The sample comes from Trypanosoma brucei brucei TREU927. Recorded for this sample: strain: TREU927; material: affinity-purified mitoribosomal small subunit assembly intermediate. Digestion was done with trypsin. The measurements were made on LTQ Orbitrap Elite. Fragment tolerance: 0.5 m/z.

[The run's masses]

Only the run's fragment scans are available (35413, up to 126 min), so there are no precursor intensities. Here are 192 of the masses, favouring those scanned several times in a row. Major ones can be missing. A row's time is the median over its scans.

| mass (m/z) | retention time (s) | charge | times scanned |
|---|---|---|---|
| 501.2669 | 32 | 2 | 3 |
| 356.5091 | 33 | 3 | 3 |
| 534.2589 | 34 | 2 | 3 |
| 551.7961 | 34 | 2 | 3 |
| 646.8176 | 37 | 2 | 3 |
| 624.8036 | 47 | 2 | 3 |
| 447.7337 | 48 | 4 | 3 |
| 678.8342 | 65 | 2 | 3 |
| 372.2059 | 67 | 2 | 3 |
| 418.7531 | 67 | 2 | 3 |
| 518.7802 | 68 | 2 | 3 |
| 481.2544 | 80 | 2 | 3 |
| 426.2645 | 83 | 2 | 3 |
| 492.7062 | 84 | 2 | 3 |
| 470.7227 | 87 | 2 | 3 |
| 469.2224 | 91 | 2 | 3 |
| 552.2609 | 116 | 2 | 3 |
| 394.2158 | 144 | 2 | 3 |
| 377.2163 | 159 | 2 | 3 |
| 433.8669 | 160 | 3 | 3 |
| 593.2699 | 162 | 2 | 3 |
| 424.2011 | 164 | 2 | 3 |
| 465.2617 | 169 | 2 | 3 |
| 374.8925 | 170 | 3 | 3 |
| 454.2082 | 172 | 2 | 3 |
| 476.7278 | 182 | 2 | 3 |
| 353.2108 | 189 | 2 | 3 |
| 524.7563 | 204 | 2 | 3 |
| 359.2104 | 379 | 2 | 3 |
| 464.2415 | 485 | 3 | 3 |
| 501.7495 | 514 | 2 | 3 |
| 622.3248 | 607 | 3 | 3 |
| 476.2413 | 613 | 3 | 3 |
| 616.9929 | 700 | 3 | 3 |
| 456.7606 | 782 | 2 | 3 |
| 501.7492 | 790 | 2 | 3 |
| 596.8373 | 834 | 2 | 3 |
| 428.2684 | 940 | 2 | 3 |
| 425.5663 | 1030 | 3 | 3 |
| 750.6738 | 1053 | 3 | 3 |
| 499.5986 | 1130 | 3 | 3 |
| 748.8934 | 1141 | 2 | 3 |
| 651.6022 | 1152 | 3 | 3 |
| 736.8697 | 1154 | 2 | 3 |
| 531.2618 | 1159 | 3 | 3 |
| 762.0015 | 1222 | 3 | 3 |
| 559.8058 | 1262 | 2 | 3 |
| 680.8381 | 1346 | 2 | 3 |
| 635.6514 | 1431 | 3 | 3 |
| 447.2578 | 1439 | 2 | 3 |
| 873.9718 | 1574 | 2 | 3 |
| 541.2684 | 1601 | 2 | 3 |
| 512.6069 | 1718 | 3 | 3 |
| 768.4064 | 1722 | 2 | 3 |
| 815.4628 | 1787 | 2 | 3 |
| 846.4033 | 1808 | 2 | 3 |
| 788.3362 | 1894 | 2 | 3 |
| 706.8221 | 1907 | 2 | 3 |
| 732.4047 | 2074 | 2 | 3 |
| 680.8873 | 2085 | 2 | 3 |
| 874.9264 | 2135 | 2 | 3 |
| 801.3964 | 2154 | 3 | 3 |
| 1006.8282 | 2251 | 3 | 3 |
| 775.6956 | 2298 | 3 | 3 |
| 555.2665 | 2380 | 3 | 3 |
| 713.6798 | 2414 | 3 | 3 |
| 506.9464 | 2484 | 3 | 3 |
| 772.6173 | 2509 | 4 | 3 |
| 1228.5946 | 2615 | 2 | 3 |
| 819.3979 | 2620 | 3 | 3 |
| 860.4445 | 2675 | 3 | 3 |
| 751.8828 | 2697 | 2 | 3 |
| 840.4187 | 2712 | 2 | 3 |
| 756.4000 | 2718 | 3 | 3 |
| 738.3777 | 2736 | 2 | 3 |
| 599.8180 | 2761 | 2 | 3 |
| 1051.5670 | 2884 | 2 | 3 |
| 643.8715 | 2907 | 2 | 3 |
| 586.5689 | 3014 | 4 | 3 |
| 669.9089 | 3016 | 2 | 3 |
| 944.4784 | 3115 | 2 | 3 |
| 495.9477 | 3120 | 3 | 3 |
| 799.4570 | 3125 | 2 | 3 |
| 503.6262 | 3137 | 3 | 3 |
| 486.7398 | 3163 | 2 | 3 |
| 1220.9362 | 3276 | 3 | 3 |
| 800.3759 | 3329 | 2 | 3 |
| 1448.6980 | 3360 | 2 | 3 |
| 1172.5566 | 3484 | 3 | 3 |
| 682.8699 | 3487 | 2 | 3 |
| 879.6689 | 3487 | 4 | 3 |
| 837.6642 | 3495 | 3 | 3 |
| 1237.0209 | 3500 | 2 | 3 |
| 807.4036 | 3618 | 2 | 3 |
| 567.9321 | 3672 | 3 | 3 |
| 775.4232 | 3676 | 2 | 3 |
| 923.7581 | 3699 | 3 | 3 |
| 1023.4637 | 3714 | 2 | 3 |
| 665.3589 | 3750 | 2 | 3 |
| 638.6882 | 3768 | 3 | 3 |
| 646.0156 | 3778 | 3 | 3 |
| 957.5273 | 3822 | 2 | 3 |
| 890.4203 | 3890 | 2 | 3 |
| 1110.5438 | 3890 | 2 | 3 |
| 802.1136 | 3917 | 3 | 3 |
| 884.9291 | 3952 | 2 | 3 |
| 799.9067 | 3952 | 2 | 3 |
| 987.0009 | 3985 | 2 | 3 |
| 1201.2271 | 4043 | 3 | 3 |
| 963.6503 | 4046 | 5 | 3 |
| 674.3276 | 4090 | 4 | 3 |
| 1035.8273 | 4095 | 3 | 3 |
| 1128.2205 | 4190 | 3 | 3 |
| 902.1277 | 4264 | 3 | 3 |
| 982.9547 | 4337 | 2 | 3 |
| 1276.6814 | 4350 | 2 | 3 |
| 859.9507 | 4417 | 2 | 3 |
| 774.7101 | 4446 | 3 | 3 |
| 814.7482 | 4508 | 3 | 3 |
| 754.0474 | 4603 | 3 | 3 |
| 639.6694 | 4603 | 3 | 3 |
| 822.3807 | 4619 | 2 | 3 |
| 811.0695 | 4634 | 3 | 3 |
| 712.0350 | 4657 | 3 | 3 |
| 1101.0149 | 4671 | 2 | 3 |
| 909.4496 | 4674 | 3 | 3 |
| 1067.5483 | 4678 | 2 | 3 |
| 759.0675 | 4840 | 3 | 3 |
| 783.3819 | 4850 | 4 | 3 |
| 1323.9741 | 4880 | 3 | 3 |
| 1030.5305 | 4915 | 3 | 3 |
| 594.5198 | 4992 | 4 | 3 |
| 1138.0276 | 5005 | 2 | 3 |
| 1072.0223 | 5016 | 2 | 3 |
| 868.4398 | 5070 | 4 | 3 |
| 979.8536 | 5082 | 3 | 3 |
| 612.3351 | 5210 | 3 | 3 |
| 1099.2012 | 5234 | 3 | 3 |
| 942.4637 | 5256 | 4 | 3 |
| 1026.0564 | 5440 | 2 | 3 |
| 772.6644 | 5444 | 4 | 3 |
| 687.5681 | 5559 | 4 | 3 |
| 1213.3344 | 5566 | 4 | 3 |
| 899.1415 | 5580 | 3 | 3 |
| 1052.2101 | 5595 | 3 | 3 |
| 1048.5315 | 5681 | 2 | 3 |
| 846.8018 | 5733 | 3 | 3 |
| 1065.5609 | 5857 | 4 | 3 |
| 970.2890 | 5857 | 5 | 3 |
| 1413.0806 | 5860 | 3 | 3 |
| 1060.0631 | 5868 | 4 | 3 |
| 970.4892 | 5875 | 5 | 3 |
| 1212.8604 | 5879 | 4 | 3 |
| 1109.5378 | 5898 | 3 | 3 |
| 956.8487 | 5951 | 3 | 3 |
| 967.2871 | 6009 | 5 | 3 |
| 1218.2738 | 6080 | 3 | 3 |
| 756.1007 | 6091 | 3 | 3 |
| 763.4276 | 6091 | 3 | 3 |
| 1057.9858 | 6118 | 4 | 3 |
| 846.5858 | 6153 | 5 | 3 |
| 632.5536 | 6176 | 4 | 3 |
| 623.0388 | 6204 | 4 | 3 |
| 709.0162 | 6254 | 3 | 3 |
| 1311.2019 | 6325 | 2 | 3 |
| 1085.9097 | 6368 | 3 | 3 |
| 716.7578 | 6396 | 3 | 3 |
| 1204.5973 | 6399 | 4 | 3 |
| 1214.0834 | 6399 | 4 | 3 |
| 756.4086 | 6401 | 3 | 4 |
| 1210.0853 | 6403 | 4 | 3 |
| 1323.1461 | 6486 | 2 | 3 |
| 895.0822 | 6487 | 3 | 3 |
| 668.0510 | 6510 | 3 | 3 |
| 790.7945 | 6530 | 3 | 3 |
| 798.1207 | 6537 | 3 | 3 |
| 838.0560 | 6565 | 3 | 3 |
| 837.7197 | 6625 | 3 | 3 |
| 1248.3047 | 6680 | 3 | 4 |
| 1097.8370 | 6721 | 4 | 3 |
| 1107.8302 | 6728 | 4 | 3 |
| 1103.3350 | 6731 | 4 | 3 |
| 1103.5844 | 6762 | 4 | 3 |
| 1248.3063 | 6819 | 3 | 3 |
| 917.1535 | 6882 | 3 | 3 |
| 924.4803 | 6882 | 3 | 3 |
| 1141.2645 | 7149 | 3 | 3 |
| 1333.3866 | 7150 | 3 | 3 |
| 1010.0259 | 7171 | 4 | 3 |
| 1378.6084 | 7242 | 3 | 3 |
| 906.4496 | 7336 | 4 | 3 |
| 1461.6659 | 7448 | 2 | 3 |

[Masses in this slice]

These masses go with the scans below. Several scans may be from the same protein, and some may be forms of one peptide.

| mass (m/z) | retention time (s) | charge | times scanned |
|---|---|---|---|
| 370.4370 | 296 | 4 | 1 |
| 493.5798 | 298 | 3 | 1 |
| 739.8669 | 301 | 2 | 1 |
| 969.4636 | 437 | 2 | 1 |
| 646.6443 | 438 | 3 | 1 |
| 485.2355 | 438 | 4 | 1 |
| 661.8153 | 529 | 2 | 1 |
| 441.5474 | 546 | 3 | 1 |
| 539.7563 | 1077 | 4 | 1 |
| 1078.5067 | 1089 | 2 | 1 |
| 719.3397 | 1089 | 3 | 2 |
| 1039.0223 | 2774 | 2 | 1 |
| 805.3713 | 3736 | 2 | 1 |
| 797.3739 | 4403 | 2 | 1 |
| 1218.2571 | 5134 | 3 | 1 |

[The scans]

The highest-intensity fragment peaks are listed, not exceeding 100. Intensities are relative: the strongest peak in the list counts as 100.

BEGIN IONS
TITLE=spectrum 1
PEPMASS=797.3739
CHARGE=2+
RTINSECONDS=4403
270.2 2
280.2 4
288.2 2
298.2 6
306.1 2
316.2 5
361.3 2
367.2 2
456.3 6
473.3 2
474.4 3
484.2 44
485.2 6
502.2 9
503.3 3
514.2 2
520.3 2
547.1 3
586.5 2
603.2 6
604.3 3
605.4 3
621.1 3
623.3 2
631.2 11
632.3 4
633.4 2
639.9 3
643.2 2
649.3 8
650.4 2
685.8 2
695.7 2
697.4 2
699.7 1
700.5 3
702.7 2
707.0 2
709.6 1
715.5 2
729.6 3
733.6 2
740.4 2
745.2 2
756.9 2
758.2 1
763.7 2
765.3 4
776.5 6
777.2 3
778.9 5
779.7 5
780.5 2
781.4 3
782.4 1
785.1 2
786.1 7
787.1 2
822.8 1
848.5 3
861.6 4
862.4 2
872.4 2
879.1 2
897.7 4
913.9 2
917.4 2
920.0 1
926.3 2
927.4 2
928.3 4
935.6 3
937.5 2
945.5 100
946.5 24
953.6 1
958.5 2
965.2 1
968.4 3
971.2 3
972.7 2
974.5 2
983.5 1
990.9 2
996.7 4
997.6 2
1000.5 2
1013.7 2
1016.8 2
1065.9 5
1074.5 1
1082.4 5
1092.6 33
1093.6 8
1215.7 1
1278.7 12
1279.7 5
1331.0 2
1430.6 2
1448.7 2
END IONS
Labelled peaks: 288.2 = a2 | 298.2 = b2-H2O | 316.2 = b2 | 361.3 = y3 | 456.3 = y4-H2O | 484.2 = b3-H2O | 485.2 = b3-H2O isotope | 502.2 = b3 | 503.3 = b3 isotope | 631.2 = b4-H2O or y10-H2O++ | 639.9 = y10++ | 649.3 = b4 | 650.4 = b4 isotope | 848.5 = y7 | 945.5 = y8 | 946.5 = y8 isotope | 1092.6 = y9 | 1093.6 = y9 isotope | 1278.7 = y10 | 1279.7 = y10 isotope | 1430.6 = b11-NH3
Sequence: EWWFPNEMLDVK, probability 0.99

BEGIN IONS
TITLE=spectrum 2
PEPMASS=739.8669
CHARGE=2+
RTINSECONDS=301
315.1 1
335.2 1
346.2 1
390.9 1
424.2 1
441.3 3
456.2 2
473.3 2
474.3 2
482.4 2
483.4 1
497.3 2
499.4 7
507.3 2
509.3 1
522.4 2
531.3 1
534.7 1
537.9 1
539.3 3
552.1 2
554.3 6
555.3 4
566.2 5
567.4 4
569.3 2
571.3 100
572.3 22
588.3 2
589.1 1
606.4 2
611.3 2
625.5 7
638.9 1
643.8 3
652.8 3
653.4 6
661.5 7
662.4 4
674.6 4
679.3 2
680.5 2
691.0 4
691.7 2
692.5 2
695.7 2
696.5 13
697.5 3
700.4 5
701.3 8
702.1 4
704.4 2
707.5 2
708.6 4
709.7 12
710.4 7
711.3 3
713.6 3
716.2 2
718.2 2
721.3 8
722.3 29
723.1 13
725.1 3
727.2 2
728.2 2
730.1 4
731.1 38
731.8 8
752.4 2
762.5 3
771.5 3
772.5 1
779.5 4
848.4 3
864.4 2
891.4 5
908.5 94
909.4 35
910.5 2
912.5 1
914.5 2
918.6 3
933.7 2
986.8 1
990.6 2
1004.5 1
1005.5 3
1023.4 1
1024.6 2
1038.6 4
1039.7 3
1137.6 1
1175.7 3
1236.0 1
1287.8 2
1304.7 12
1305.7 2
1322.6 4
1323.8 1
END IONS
Labelled peaks: 441.3 = y3 | 554.3 = b5-NH3 | 571.3 = b5 | 572.3 = b5 isotope | 700.4 = y5 | 731.1 = p-H2O++ | 762.5 = b7-NH3 | 771.5 = y6 | 772.5 = y6 isotope | 779.5 = b7 | 891.4 = y7-NH3 | 908.5 = y7 | 909.4 = y7 isotope | 910.5 = b8 | 1005.5 = y8-H2O | 1038.6 = b9 | 1039.7 = b9 isotope | 1175.7 = b10 | 1304.7 = b11 | 1322.6 = y11
Sequence: RSVLDHAMQHER, probability 0.99

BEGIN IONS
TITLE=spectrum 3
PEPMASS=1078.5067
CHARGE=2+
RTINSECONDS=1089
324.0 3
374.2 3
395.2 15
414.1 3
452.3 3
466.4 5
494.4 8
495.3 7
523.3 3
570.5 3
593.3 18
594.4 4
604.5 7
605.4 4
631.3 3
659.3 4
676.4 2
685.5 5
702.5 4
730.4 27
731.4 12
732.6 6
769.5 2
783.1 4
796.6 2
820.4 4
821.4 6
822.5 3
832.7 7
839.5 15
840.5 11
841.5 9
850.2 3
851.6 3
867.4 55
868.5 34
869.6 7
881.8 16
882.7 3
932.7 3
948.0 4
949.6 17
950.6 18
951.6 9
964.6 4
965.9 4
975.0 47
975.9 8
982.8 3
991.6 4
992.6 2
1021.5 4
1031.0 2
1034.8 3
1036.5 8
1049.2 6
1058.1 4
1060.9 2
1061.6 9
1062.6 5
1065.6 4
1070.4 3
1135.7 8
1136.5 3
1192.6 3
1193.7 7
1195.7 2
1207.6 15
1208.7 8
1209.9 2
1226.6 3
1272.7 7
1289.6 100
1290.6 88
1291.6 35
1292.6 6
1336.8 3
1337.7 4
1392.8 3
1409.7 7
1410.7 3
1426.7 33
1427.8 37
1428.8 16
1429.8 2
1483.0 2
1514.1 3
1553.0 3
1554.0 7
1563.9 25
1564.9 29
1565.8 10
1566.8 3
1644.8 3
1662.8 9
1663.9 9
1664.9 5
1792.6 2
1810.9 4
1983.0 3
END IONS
Labelled peaks: 395.2 = b3 | 466.4 = a4 | 494.4 = b4 | 593.3 = b5 | 594.4 = b5 isotope | 702.5 = a6 | 730.4 = b6 | 731.4 = b6 isotope | 820.4 = y7 | 839.5 = a7 | 867.4 = b7 | 868.5 = b7 isotope | 881.8 = y16++ | 949.6 = y8 | 964.6 = b8 | 1021.5 = b9 | 1135.7 = y10 | 1136.5 = y10 isotope | 1192.6 = y11 | 1207.6 = b11 | 1208.7 = b11 isotope | 1289.6 = y12 | 1290.6 = y12 isotope | 1409.7 = y13-NH3 | 1410.7 = y13-NH3 isotope | 1426.7 = y13 | 1563.9 = y14 | 1564.9 = y14 isotope | 1644.8 = y15-H2O | 1662.8 = y15 | 1663.9 = y15 isotope
Sequence: AHWVVHHPGADESEWATAR, probability 0.99

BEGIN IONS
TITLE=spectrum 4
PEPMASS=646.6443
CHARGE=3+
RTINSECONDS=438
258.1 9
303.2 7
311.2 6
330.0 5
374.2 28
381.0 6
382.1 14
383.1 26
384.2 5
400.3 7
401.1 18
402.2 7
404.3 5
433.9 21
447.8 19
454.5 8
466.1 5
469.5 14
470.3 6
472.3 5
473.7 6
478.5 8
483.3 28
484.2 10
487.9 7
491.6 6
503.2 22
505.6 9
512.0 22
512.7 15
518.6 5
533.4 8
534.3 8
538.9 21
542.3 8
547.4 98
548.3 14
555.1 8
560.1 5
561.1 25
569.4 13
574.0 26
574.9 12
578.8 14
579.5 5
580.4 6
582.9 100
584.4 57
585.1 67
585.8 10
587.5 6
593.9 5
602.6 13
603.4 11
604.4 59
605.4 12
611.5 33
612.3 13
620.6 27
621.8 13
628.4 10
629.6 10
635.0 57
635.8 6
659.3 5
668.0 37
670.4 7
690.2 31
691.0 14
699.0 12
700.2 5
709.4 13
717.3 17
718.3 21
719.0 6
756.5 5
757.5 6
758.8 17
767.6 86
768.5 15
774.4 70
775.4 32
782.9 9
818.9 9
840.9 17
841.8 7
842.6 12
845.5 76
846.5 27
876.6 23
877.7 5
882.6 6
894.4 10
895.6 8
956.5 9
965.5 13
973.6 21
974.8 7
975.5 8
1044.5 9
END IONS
Labelled peaks: 258.1 = b3 | 303.2 = y2 | 374.2 = y3 | 447.8 = b8++ | 483.3 = b9++ | 503.2 = y4 | 547.4 = b10++ | 582.9 = b11++ | 604.4 = y5 | 605.4 = y5 isotope | 611.5 = b12++ | 635.0 = y12++ | 668.0 = b13++ | 670.4 = b6 | 699.0 = y13++ | 717.3 = y6 | 718.3 = b14++ | 767.6 = y14++ | 774.4 = y7 | 775.4 = y7 isotope | 782.9 = b15++ | 818.9 = b16++ | 840.9 = y15++ | 845.5 = y8 | 846.5 = y8 isotope | 876.6 = y16++ | 882.6 = b17++ | 894.4 = b8 | 956.5 = y9-NH3 | 973.6 = y9 | 974.8 = y9 isotope | 1044.5 = y10
Sequence: GEAFHQSHAQAGLTEAQR, probability 0.99

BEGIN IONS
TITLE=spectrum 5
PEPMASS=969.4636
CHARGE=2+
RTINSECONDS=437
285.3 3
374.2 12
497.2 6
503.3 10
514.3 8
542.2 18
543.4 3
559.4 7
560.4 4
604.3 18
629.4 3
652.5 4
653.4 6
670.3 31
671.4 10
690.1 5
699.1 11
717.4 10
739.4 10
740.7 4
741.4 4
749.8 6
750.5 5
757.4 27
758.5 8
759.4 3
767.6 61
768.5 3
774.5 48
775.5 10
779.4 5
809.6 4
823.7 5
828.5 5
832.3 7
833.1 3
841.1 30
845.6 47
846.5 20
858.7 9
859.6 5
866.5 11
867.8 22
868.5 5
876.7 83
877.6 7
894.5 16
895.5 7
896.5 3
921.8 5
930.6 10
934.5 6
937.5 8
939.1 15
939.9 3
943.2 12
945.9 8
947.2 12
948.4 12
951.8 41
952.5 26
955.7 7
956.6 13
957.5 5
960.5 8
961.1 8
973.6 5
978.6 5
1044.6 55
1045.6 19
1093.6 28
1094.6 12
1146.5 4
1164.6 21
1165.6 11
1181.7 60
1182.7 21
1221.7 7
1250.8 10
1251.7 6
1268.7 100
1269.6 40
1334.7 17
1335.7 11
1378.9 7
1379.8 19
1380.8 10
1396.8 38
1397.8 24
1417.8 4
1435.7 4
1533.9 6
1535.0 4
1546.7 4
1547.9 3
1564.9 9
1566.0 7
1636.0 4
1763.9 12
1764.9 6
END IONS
Same neutral mass as scan 4, in a different charge state and at about the same time. The peaks in common include scan 4's y7, y8, y9, y10, y13++, y14++, y15++ and y16++.
Labelled peaks: 285.3 = y2-H2O | 374.2 = y3 | 503.3 = y4 | 542.2 = b5 | 543.4 = b5 isotope | 604.3 = y5 | 652.5 = b6-H2O | 653.4 = b6-NH3 | 670.3 = b6 | 671.4 = b6 isotope | 699.1 = y13++ | 717.4 = y6 | 739.4 = b7-H2O | 757.4 = b7 | 758.5 = b7 isotope | 767.6 = y14++ | 774.5 = y7 | 775.5 = y7 isotope | 828.5 = y8-NH3 | 841.1 = y15++ | 845.6 = y8 | 846.5 = y8 isotope | 866.5 = a8 | 876.7 = y16++ | 894.5 = b8 | 895.5 = b8 isotope | 937.5 = a9 | 955.7 = y9-H2O | 956.6 = y9-NH3 | 957.5 = y9-NH3 isotope | 960.5 = p-H2O++ | 973.6 = y9 | 1044.6 = y10 | 1045.6 = y10 isotope | 1093.6 = b10 | 1094.6 = b10 isotope | 1146.5 = b11-H2O | 1164.6 = b11 | 1165.6 = b11 isotope | 1181.7 = y11 | 1182.7 = y11 isotope | 1221.7 = b12 | 1268.7 = y12 | 1269.6 = y12 isotope | 1334.7 = b13 | 1335.7 = b13 isotope | 1379.8 = y13-NH3 | 1380.8 = y13-NH3 isotope | 1396.8 = y13 | 1397.8 = y13 isotope | 1417.8 = b14-H2O | 1435.7 = b14 | 1533.9 = y14 | 1535.0 = y14 isotope | 1546.7 = b15-H2O | 1564.9 = b15 | 1566.0 = b15 isotope | 1763.9 = b17 | 1764.9 = b17 isotope
Sequence: GEAFHQSHAQAGLTEAQR, probability 0.99

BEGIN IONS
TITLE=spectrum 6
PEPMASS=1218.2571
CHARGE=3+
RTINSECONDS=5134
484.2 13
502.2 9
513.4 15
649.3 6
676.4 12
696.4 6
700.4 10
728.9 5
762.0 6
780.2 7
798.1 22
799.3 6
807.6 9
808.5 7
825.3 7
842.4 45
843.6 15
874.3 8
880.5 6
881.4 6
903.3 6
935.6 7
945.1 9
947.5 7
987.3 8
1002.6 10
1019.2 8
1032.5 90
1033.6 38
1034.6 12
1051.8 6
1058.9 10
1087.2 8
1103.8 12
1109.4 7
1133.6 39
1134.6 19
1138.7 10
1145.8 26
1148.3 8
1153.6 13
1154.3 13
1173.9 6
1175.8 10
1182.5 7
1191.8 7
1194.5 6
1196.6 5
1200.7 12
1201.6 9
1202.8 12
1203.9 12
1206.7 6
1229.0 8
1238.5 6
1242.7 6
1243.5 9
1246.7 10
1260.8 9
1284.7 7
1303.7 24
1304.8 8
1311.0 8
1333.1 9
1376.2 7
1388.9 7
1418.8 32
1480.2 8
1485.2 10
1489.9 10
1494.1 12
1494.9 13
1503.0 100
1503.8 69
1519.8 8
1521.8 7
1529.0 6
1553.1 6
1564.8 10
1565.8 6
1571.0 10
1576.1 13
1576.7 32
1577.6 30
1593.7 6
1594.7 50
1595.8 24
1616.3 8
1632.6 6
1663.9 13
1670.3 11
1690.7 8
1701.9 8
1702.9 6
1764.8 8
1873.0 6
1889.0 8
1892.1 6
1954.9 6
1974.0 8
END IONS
Labelled peaks: 484.2 = b3-H2O | 502.2 = b3 | 513.4 = y5 | 649.3 = b4 | 676.4 = y6 | 807.6 = y7 or y23+++ | 842.4 = b6-H2O | 843.6 = b6-H2O isotope | 935.6 = y8 | 945.1 = b15++ | 1032.5 = y9 | 1033.6 = y9 isotope | 1103.8 = y21++ | 1133.6 = y10 | 1134.6 = y10 isotope | 1153.6 = y22++ | 1175.8 = b20++ | 1246.7 = y11 | 1260.8 = b22++ | 1303.7 = y12 | 1304.8 = y12 isotope | 1311.0 = b23++ | 1333.1 = y25++ | 1418.8 = y13 | 1480.2 = b26-H2O++ | 1503.0 = y28++ | 1519.8 = y14 | 1571.0 = b27++ | 1576.7 = y29++ | 1663.9 = y16 | 1764.8 = y17 | 1889.0 = b15
Sequence: EWWFPNEMLDVKDVVTGSTN[+0.9840]GLTPQMYPAAVR, probability 0.98

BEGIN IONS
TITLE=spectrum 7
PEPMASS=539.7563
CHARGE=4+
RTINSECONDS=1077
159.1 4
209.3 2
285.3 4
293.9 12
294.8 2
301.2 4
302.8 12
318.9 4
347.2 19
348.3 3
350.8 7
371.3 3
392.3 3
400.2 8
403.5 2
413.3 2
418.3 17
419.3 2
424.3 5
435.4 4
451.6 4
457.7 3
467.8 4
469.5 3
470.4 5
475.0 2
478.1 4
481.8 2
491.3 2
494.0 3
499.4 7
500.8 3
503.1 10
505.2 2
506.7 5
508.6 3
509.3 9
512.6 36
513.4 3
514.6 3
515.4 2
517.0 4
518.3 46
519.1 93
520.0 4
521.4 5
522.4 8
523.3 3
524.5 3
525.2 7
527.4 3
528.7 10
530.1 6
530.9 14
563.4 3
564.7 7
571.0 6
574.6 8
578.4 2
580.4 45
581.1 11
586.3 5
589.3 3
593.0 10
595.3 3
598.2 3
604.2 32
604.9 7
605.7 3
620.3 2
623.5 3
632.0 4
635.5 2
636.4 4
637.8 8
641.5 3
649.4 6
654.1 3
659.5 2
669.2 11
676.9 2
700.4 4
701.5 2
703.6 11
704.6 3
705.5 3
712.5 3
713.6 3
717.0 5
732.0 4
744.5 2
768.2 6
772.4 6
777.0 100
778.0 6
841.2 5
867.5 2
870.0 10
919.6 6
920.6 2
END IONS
Labelled peaks: 159.1 = immonium W | 302.8 = y5++ | 347.2 = y3 | 400.2 = y4-H2O | 418.3 = y4 | 419.3 = y4 isotope | 518.3 = b14+++ | 580.4 = b15+++ | 637.8 = b17+++ | 669.2 = b12++ | 777.0 = b14++ | 867.5 = b7 | 870.0 = b15++
Sequence: AHWVVHHPGADESEWATAR, probability 0.99

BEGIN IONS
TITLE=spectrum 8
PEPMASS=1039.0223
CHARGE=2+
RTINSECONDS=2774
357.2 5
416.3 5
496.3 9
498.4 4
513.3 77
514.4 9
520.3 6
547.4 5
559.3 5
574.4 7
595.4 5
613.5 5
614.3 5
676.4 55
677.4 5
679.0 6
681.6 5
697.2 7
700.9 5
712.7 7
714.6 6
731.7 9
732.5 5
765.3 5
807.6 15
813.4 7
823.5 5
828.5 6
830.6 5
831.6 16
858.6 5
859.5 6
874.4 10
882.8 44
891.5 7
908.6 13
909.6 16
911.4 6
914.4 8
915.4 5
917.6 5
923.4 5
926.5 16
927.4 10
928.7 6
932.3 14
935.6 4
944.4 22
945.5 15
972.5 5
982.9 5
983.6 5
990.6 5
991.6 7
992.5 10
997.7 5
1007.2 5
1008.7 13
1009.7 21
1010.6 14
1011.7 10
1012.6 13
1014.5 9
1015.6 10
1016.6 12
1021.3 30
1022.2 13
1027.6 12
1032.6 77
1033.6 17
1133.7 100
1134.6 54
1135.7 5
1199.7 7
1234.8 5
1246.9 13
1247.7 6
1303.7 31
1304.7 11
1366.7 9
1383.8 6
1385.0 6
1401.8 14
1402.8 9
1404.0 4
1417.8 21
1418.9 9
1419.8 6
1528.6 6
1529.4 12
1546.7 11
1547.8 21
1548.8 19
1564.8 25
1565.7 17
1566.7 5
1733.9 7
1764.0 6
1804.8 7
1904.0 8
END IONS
Against scan 6, the neutral mass is about 1575.72 Da lighter. Shared peaks include scan 6's y5, y6, y8, y9, y10, y11 and y12.
Labelled peaks: 416.3 = y4 | 496.3 = y5-NH3 | 513.3 = y5 | 514.4 = y5 isotope | 559.3 = b6 | 676.4 = y6 | 677.4 = y6 isotope | 807.6 = y7 | 813.4 = b9-H2O | 831.6 = b9 | 882.8 = y17++ | 917.6 = y8-H2O | 926.5 = b10-H2O | 927.4 = b10-H2O isotope | 932.3 = y18++ | 935.6 = y8 | 944.4 = b10 | 945.5 = b10 isotope | 1014.5 = y9-H2O | 1015.6 = y9-NH3 | 1027.6 = b11-H2O | 1032.6 = y9 | 1033.6 = y9 isotope | 1133.7 = y10 | 1134.6 = y10 isotope | 1246.9 = y11 | 1303.7 = y12 | 1304.7 = y12 isotope | 1383.8 = b14-H2O | 1401.8 = b14 | 1402.8 = b14 isotope | 1417.8 = y13 | 1418.9 = y13 isotope | 1546.7 = b15-H2O | 1547.8 = b15-NH3 | 1548.8 = b15-NH3 isotope | 1564.8 = b15 | 1565.7 = b15 isotope | 1764.0 = y17
Sequence: DVVTGSTNGLTPQMYPAAVR, probability 0.99

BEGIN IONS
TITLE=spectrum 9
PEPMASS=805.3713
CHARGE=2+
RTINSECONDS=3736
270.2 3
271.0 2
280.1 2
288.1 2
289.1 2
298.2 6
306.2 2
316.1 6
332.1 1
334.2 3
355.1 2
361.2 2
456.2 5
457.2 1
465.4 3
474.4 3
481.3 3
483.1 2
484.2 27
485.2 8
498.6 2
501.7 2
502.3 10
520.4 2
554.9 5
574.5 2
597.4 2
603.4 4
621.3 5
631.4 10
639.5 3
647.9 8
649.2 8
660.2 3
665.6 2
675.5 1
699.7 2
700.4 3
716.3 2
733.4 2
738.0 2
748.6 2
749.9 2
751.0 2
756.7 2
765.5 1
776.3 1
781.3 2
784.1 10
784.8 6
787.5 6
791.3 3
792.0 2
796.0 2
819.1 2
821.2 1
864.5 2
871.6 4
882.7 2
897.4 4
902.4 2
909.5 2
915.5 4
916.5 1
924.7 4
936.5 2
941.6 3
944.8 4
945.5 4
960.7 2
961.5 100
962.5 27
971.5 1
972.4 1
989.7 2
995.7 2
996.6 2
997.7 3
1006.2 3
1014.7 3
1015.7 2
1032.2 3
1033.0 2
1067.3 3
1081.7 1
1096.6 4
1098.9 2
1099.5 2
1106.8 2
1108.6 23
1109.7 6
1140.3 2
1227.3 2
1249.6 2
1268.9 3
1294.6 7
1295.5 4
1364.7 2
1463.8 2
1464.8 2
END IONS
Compared with scan 1, this peptide measures about 15.99 Da heavier. The peaks in common include that scan's b2, b3, b4 and y3. Shifted by that mass, divided by the ion's charge: that scan's y7 to 864.5, y8 to 961.5, y9 to 1108.6, y10 to 1294.6, y10++ to 647.9.
Labelled peaks: 288.1 = a2 | 298.2 = b2-H2O | 316.1 = b2 | 361.2 = y3 | 456.2 = y4-H2O | 481.3 = y8++ | 484.2 = b3-H2O | 502.3 = b3 | 554.9 = y9++ | 631.4 = b4-H2O | 647.9 = y10++ | 649.2 = b4 | 733.4 = y6-NH3 | 864.5 = y7 | 961.5 = y8 | 962.5 = y8 isotope | 1108.6 = y9 | 1109.7 = y9 isotope | 1294.6 = y10 | 1295.5 = y10 isotope
Sequence: EWWFPNEM[+15.9949]LDVK, probability 0.99

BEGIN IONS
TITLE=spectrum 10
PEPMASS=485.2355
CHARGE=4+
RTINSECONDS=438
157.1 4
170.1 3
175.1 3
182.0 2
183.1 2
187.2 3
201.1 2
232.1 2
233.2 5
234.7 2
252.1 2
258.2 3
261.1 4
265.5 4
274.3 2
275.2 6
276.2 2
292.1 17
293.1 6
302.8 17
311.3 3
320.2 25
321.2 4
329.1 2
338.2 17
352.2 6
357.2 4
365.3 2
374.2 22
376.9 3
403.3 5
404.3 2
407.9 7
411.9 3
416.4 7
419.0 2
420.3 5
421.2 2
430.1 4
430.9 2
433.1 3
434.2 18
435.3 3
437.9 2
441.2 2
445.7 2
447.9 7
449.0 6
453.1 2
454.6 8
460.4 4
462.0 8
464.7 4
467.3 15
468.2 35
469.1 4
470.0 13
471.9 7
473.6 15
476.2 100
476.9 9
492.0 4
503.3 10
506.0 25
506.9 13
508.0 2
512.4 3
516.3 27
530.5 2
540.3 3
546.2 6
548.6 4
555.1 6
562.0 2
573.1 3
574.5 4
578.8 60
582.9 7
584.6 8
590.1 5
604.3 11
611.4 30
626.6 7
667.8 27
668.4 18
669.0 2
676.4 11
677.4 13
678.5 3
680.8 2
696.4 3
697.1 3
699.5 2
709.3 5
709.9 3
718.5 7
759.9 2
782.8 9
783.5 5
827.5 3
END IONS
The same neutral mass as scan 5, in a different charge state and at about the same time. Shared peaks include scan 5's y3, y4 and y5.
Labelled peaks: 175.1 = y1 | 187.2 = b2 | 258.2 = b3 | 302.8 = y5++ | 374.2 = y3 | 503.3 = y4 | 578.8 = y16-H2O+++ | 604.3 = y5 | 611.4 = b12++ | 667.8 = b13++ | 782.8 = b15++
Sequence: GEAFHQSHAQAGLTEAQR, probability 0.99

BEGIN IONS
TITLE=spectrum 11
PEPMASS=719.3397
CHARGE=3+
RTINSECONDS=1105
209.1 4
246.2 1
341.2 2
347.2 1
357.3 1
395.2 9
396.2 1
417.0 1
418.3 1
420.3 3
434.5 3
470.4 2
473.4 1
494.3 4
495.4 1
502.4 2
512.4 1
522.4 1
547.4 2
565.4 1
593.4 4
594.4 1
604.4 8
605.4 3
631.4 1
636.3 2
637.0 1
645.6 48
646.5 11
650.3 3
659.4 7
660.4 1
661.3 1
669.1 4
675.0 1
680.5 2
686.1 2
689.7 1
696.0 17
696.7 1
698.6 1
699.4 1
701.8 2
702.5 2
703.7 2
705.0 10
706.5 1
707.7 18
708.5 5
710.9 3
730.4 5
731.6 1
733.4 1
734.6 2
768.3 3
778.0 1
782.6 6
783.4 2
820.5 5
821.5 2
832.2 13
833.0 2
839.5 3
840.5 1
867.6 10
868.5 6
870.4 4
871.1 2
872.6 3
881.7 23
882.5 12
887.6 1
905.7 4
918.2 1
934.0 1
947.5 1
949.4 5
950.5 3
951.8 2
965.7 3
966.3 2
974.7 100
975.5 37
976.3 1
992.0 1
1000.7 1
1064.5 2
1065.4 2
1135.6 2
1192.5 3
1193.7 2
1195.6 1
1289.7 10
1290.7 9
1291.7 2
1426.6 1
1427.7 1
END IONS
Same neutral mass as scan 3, in a different charge state and at about the same time. Recurring here: scan 3's b5, b6, b7, y7, y8, y11, y12 and y16++.
Labelled peaks: 209.1 = b2 | 395.2 = b3 | 396.2 = b3 isotope | 434.5 = b7++ | 494.3 = b4 | 495.4 = b4 isotope | 593.4 = b5 | 594.4 = b5 isotope | 604.4 = y5 or b11++ | 645.6 = y12++ | 650.3 = y17+++ | 669.1 = b12++ | 696.0 = y18+++ | 702.5 = a6 | 705.0 = y13-H2O++ | 730.4 = b6 | 731.6 = b6 isotope | 782.6 = y14++ | 820.5 = y7 | 821.5 = y7 isotope | 832.2 = y15++ | 839.5 = a7 | 867.6 = b7 | 868.5 = b7 isotope | 872.6 = y16-H2O++ | 881.7 = y16++ | 905.7 = b16++ | 949.4 = y8 | 950.5 = y8 isotope | 965.7 = y17-H2O++ | 974.7 = y17++ | 1064.5 = y9 | 1192.5 = y11 | 1193.7 = y11 isotope | 1289.7 = y12 | 1290.7 = y12 isotope
Sequence: AHWVVHHPGADESEWATAR, probability 0.99

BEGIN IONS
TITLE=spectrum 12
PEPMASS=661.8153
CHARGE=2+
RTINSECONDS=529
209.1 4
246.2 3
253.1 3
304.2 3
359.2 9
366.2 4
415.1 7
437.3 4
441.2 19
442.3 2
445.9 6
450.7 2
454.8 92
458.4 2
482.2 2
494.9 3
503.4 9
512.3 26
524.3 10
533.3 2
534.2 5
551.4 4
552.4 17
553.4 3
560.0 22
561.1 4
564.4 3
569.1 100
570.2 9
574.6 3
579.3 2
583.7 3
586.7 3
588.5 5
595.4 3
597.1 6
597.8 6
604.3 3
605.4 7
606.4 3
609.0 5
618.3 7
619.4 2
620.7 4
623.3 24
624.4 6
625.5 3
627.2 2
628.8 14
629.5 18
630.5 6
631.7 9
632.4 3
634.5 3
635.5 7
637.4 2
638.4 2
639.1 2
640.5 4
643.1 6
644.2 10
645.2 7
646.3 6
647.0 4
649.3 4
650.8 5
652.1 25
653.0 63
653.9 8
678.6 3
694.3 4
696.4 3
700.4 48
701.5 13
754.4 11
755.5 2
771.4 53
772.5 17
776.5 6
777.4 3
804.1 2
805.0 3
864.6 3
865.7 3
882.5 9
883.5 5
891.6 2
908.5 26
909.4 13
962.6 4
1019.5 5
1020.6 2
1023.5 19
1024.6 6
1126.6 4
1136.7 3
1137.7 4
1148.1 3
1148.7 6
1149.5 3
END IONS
Against scan 2, the neutral mass is about 156.10 Da lighter. Recurring here: that scan's y3, y5, y6 and y7. Moved by the same mass: scan 2's b7 to 623.3 (b6 here), b8 to 754.4 (b7 here), b9 to 882.5 (b8 here), b10 to 1019.5 (b9 here).
Labelled peaks: 304.2 = y2 | 441.2 = y3 | 442.3 = y3 isotope | 454.8 = y7++ | 503.4 = y8-H2O++ | 512.3 = y8++ | 524.3 = a5 | 534.2 = b5-H2O | 552.4 = b5 | 553.4 = b5 isotope | 560.0 = y9-H2O++ | 569.1 = y9++ | 605.4 = b6-H2O | 606.4 = b6-H2O isotope | 623.3 = b6 | 624.4 = b6 isotope | 653.0 = p-H2O++ | 700.4 = y5 | 701.5 = y5 isotope | 754.4 = b7 | 755.5 = b7 isotope | 771.4 = y6 | 772.5 = y6 isotope | 882.5 = b8 | 883.5 = b8 isotope | 908.5 = y7 | 909.4 = y7 isotope | 1019.5 = b9 | 1020.6 = b9 isotope | 1023.5 = y8 | 1024.6 = y8 isotope | 1136.7 = y9
Sequence: SVLDHAMQHER, probability 0.99

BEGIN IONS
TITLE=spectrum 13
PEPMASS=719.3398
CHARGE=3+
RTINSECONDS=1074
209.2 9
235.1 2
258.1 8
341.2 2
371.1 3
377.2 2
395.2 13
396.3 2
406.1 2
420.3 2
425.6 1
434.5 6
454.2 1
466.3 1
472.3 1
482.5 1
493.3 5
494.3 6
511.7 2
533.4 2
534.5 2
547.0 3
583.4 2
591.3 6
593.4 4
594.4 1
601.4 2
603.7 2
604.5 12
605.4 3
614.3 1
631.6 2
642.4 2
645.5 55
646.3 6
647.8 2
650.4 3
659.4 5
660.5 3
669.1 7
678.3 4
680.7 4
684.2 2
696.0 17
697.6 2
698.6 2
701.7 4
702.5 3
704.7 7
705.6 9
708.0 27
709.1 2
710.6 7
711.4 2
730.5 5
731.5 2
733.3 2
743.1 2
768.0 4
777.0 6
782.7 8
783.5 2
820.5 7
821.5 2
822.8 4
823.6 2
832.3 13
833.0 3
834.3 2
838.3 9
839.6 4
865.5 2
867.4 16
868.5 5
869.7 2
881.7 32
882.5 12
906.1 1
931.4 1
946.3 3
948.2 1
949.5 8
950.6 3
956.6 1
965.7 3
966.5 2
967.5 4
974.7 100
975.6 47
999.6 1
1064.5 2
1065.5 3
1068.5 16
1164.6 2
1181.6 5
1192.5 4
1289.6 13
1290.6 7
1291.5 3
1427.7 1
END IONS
Same precursor as scan 11. Shared peaks include that scan's y9, y11, y12, y12++, y15++, y16++, y17++ and y18+++.
Labelled peaks: 209.2 = b2 | 395.2 = b3 | 396.3 = b3 isotope | 494.3 = b4 | 547.0 = b10++ | 593.4 = b5 | 594.4 = b5 isotope | 604.5 = y5 or b11++ | 645.5 = y12++ | 696.0 = y18+++ | 702.5 = a6 | 705.6 = y13-NH3++ | 730.5 = b6 | 731.5 = b6 isotope | 733.3 = y6 | 777.0 = b14++ | 820.5 = y7 | 821.5 = y7 isotope | 832.3 = y15++ | 867.4 = b7 | 868.5 = b7 isotope | 881.7 = y16++ | 949.5 = y8 | 950.6 = y8 isotope | 974.7 = y17++ | 1064.5 = y9 | 1192.5 = y11 | 1289.6 = y12 | 1290.6 = y12 isotope
Sequence: AHWVVHHPGADESEWATAR, probability 0.99

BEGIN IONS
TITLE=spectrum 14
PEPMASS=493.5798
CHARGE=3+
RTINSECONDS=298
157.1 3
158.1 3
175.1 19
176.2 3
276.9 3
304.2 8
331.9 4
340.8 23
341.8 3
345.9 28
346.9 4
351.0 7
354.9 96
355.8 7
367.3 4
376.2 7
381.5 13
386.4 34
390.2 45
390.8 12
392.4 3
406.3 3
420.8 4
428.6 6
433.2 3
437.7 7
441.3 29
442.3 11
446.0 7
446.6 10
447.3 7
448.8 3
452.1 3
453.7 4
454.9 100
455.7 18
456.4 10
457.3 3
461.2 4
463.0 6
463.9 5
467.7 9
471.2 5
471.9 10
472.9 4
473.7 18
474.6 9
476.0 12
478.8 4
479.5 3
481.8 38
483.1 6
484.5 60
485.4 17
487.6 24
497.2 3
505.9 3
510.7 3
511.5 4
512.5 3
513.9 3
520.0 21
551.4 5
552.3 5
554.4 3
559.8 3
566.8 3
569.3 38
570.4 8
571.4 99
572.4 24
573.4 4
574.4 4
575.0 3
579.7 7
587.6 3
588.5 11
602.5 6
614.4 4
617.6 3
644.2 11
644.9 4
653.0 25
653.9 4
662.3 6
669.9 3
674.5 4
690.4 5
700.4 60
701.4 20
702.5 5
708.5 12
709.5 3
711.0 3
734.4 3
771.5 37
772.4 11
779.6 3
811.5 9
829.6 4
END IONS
Same neutral mass as scan 2, at another charge and at about the same time. Shared peaks include scan 2's b5, y3, y5 and y6.
Labelled peaks: 175.1 = y1 | 345.9 = b6-H2O++ | 354.9 = b6++ | 381.5 = b7-H2O++ | 386.4 = y6++ | 390.2 = b7++ | 441.3 = y3 | 442.3 = y3 isotope | 454.9 = y7++ | 456.4 = b4 | 457.3 = b4 isotope | 487.6 = p-H2O+++ | 520.0 = b9++ | 554.4 = b5-NH3 | 569.3 = y4 | 570.4 = y4 isotope | 571.4 = b5 | 572.4 = b5 isotope | 588.5 = b10++ | 653.0 = b11++ or y11-H2O++ | 700.4 = y5 | 701.4 = y5 isotope | 708.5 = b6 | 709.5 = b6 isotope | 771.5 = y6 | 772.4 = y6 isotope
Sequence: RSVLDHAMQHER, probability 0.99

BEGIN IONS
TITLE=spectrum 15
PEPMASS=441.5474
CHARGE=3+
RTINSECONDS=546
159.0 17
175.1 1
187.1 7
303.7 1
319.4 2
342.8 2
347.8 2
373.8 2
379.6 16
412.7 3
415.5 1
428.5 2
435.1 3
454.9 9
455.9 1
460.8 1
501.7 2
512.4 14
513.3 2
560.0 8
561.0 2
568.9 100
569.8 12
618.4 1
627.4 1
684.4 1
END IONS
The same neutral mass as scan 12, at another charge and at about the same time. Recurring here: scan 12's y7++, y8++ and y9++.
Labelled peaks: 159.0 = a2 | 187.1 = b2 | 379.6 = y9+++ | 412.7 = y10+++ | 454.9 = y7++ | 512.4 = y8++ | 560.0 = y9-H2O++ | 568.9 = y9++
Sequence: SVLDHAMQHER, probability 0.99

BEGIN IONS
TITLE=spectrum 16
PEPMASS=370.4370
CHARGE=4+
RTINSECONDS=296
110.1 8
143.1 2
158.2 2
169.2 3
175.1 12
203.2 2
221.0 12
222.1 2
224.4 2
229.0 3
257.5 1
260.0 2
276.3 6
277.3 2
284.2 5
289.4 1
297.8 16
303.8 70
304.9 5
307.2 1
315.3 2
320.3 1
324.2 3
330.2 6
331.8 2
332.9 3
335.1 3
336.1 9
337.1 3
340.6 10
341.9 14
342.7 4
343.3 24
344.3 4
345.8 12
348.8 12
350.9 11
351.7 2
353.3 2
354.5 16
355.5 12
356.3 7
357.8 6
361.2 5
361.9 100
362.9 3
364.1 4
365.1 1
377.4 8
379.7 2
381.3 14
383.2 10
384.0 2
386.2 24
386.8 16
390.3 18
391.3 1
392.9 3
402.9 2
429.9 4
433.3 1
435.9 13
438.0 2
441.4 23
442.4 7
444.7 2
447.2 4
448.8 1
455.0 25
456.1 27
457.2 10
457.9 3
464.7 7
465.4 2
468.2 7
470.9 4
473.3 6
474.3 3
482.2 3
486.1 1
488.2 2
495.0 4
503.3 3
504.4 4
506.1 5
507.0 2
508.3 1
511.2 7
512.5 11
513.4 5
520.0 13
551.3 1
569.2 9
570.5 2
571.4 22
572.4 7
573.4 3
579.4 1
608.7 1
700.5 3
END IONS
Same neutral mass as scan 14, at another charge and at about the same time. The peaks in common include scan 14's b5, b7++, b9++, y1, y3, y6++ and y7++.
Labelled peaks: 110.1 = immonium H | 175.1 = y1 | 303.8 = y7+++ | 343.3 = b3 | 345.8 = b6-H2O++ | 350.9 = y5++ | 381.3 = b7-H2O++ | 386.2 = y6++ | 390.3 = b7++ | 441.4 = y3 | 442.4 = y3 isotope | 455.0 = y7++ | 456.1 = b8++ or b4 | 512.5 = y8++ | 520.0 = b9++ | 569.2 = y4 or y9++ | 571.4 = b5 | 572.4 = b5 isotope
Sequence: RSVLDHAMQHER, probability 0.99

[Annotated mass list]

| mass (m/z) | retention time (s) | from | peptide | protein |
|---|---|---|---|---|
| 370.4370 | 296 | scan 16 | RSVLDHAMQHER | Tb07.13M20.300 |
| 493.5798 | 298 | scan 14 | RSVLDHAMQHER | Tb07.13M20.300 |
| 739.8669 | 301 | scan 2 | RSVLDHAMQHER | Tb07.13M20.300 |
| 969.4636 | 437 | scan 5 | GEAFHQSHAQAGLTEAQR | Tb07.13M20.300 |
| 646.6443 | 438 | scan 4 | GEAFHQSHAQAGLTEAQR | Tb07.13M20.300 |
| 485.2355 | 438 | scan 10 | GEAFHQSHAQAGLTEAQR | Tb07.13M20.300 |
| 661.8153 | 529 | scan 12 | SVLDHAMQHER | Tb07.13M20.300 |
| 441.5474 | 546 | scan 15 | SVLDHAMQHER | Tb07.13M20.300 |
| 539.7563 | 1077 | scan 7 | AHWVVHHPGADESEWATAR | Tb07.13M20.300 |
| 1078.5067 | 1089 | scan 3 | AHWVVHHPGADESEWATAR | Tb07.13M20.300 |
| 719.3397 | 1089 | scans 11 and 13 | AHWVVHHPGADESEWATAR | Tb07.13M20.300 |
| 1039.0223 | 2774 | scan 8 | DVVTGSTNGLTPQMYPAAVR | Tb07.13M20.300 |
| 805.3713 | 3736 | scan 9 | EWWFPNEM[+15.9949]LDVK | Tb07.13M20.300 |
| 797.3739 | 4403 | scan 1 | EWWFPNEMLDVK | Tb07.13M20.300 |
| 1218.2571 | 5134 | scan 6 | EWWFPNEMLDVKDVVTGSTN[+0.9840]GLTPQMYPAAVR | Tb07.13M20.300 |

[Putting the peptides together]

- Scans 1, 2, 3, 4, 5, 6, 7, 8, 9, 10, 11, 12, 13, 14, 15 and 16: 7 peptides of Uncharacterized protein (Tb07.13M20.300, Q57YB5). These scans cover residues 890-907 and 915-977 of its 1165 residues.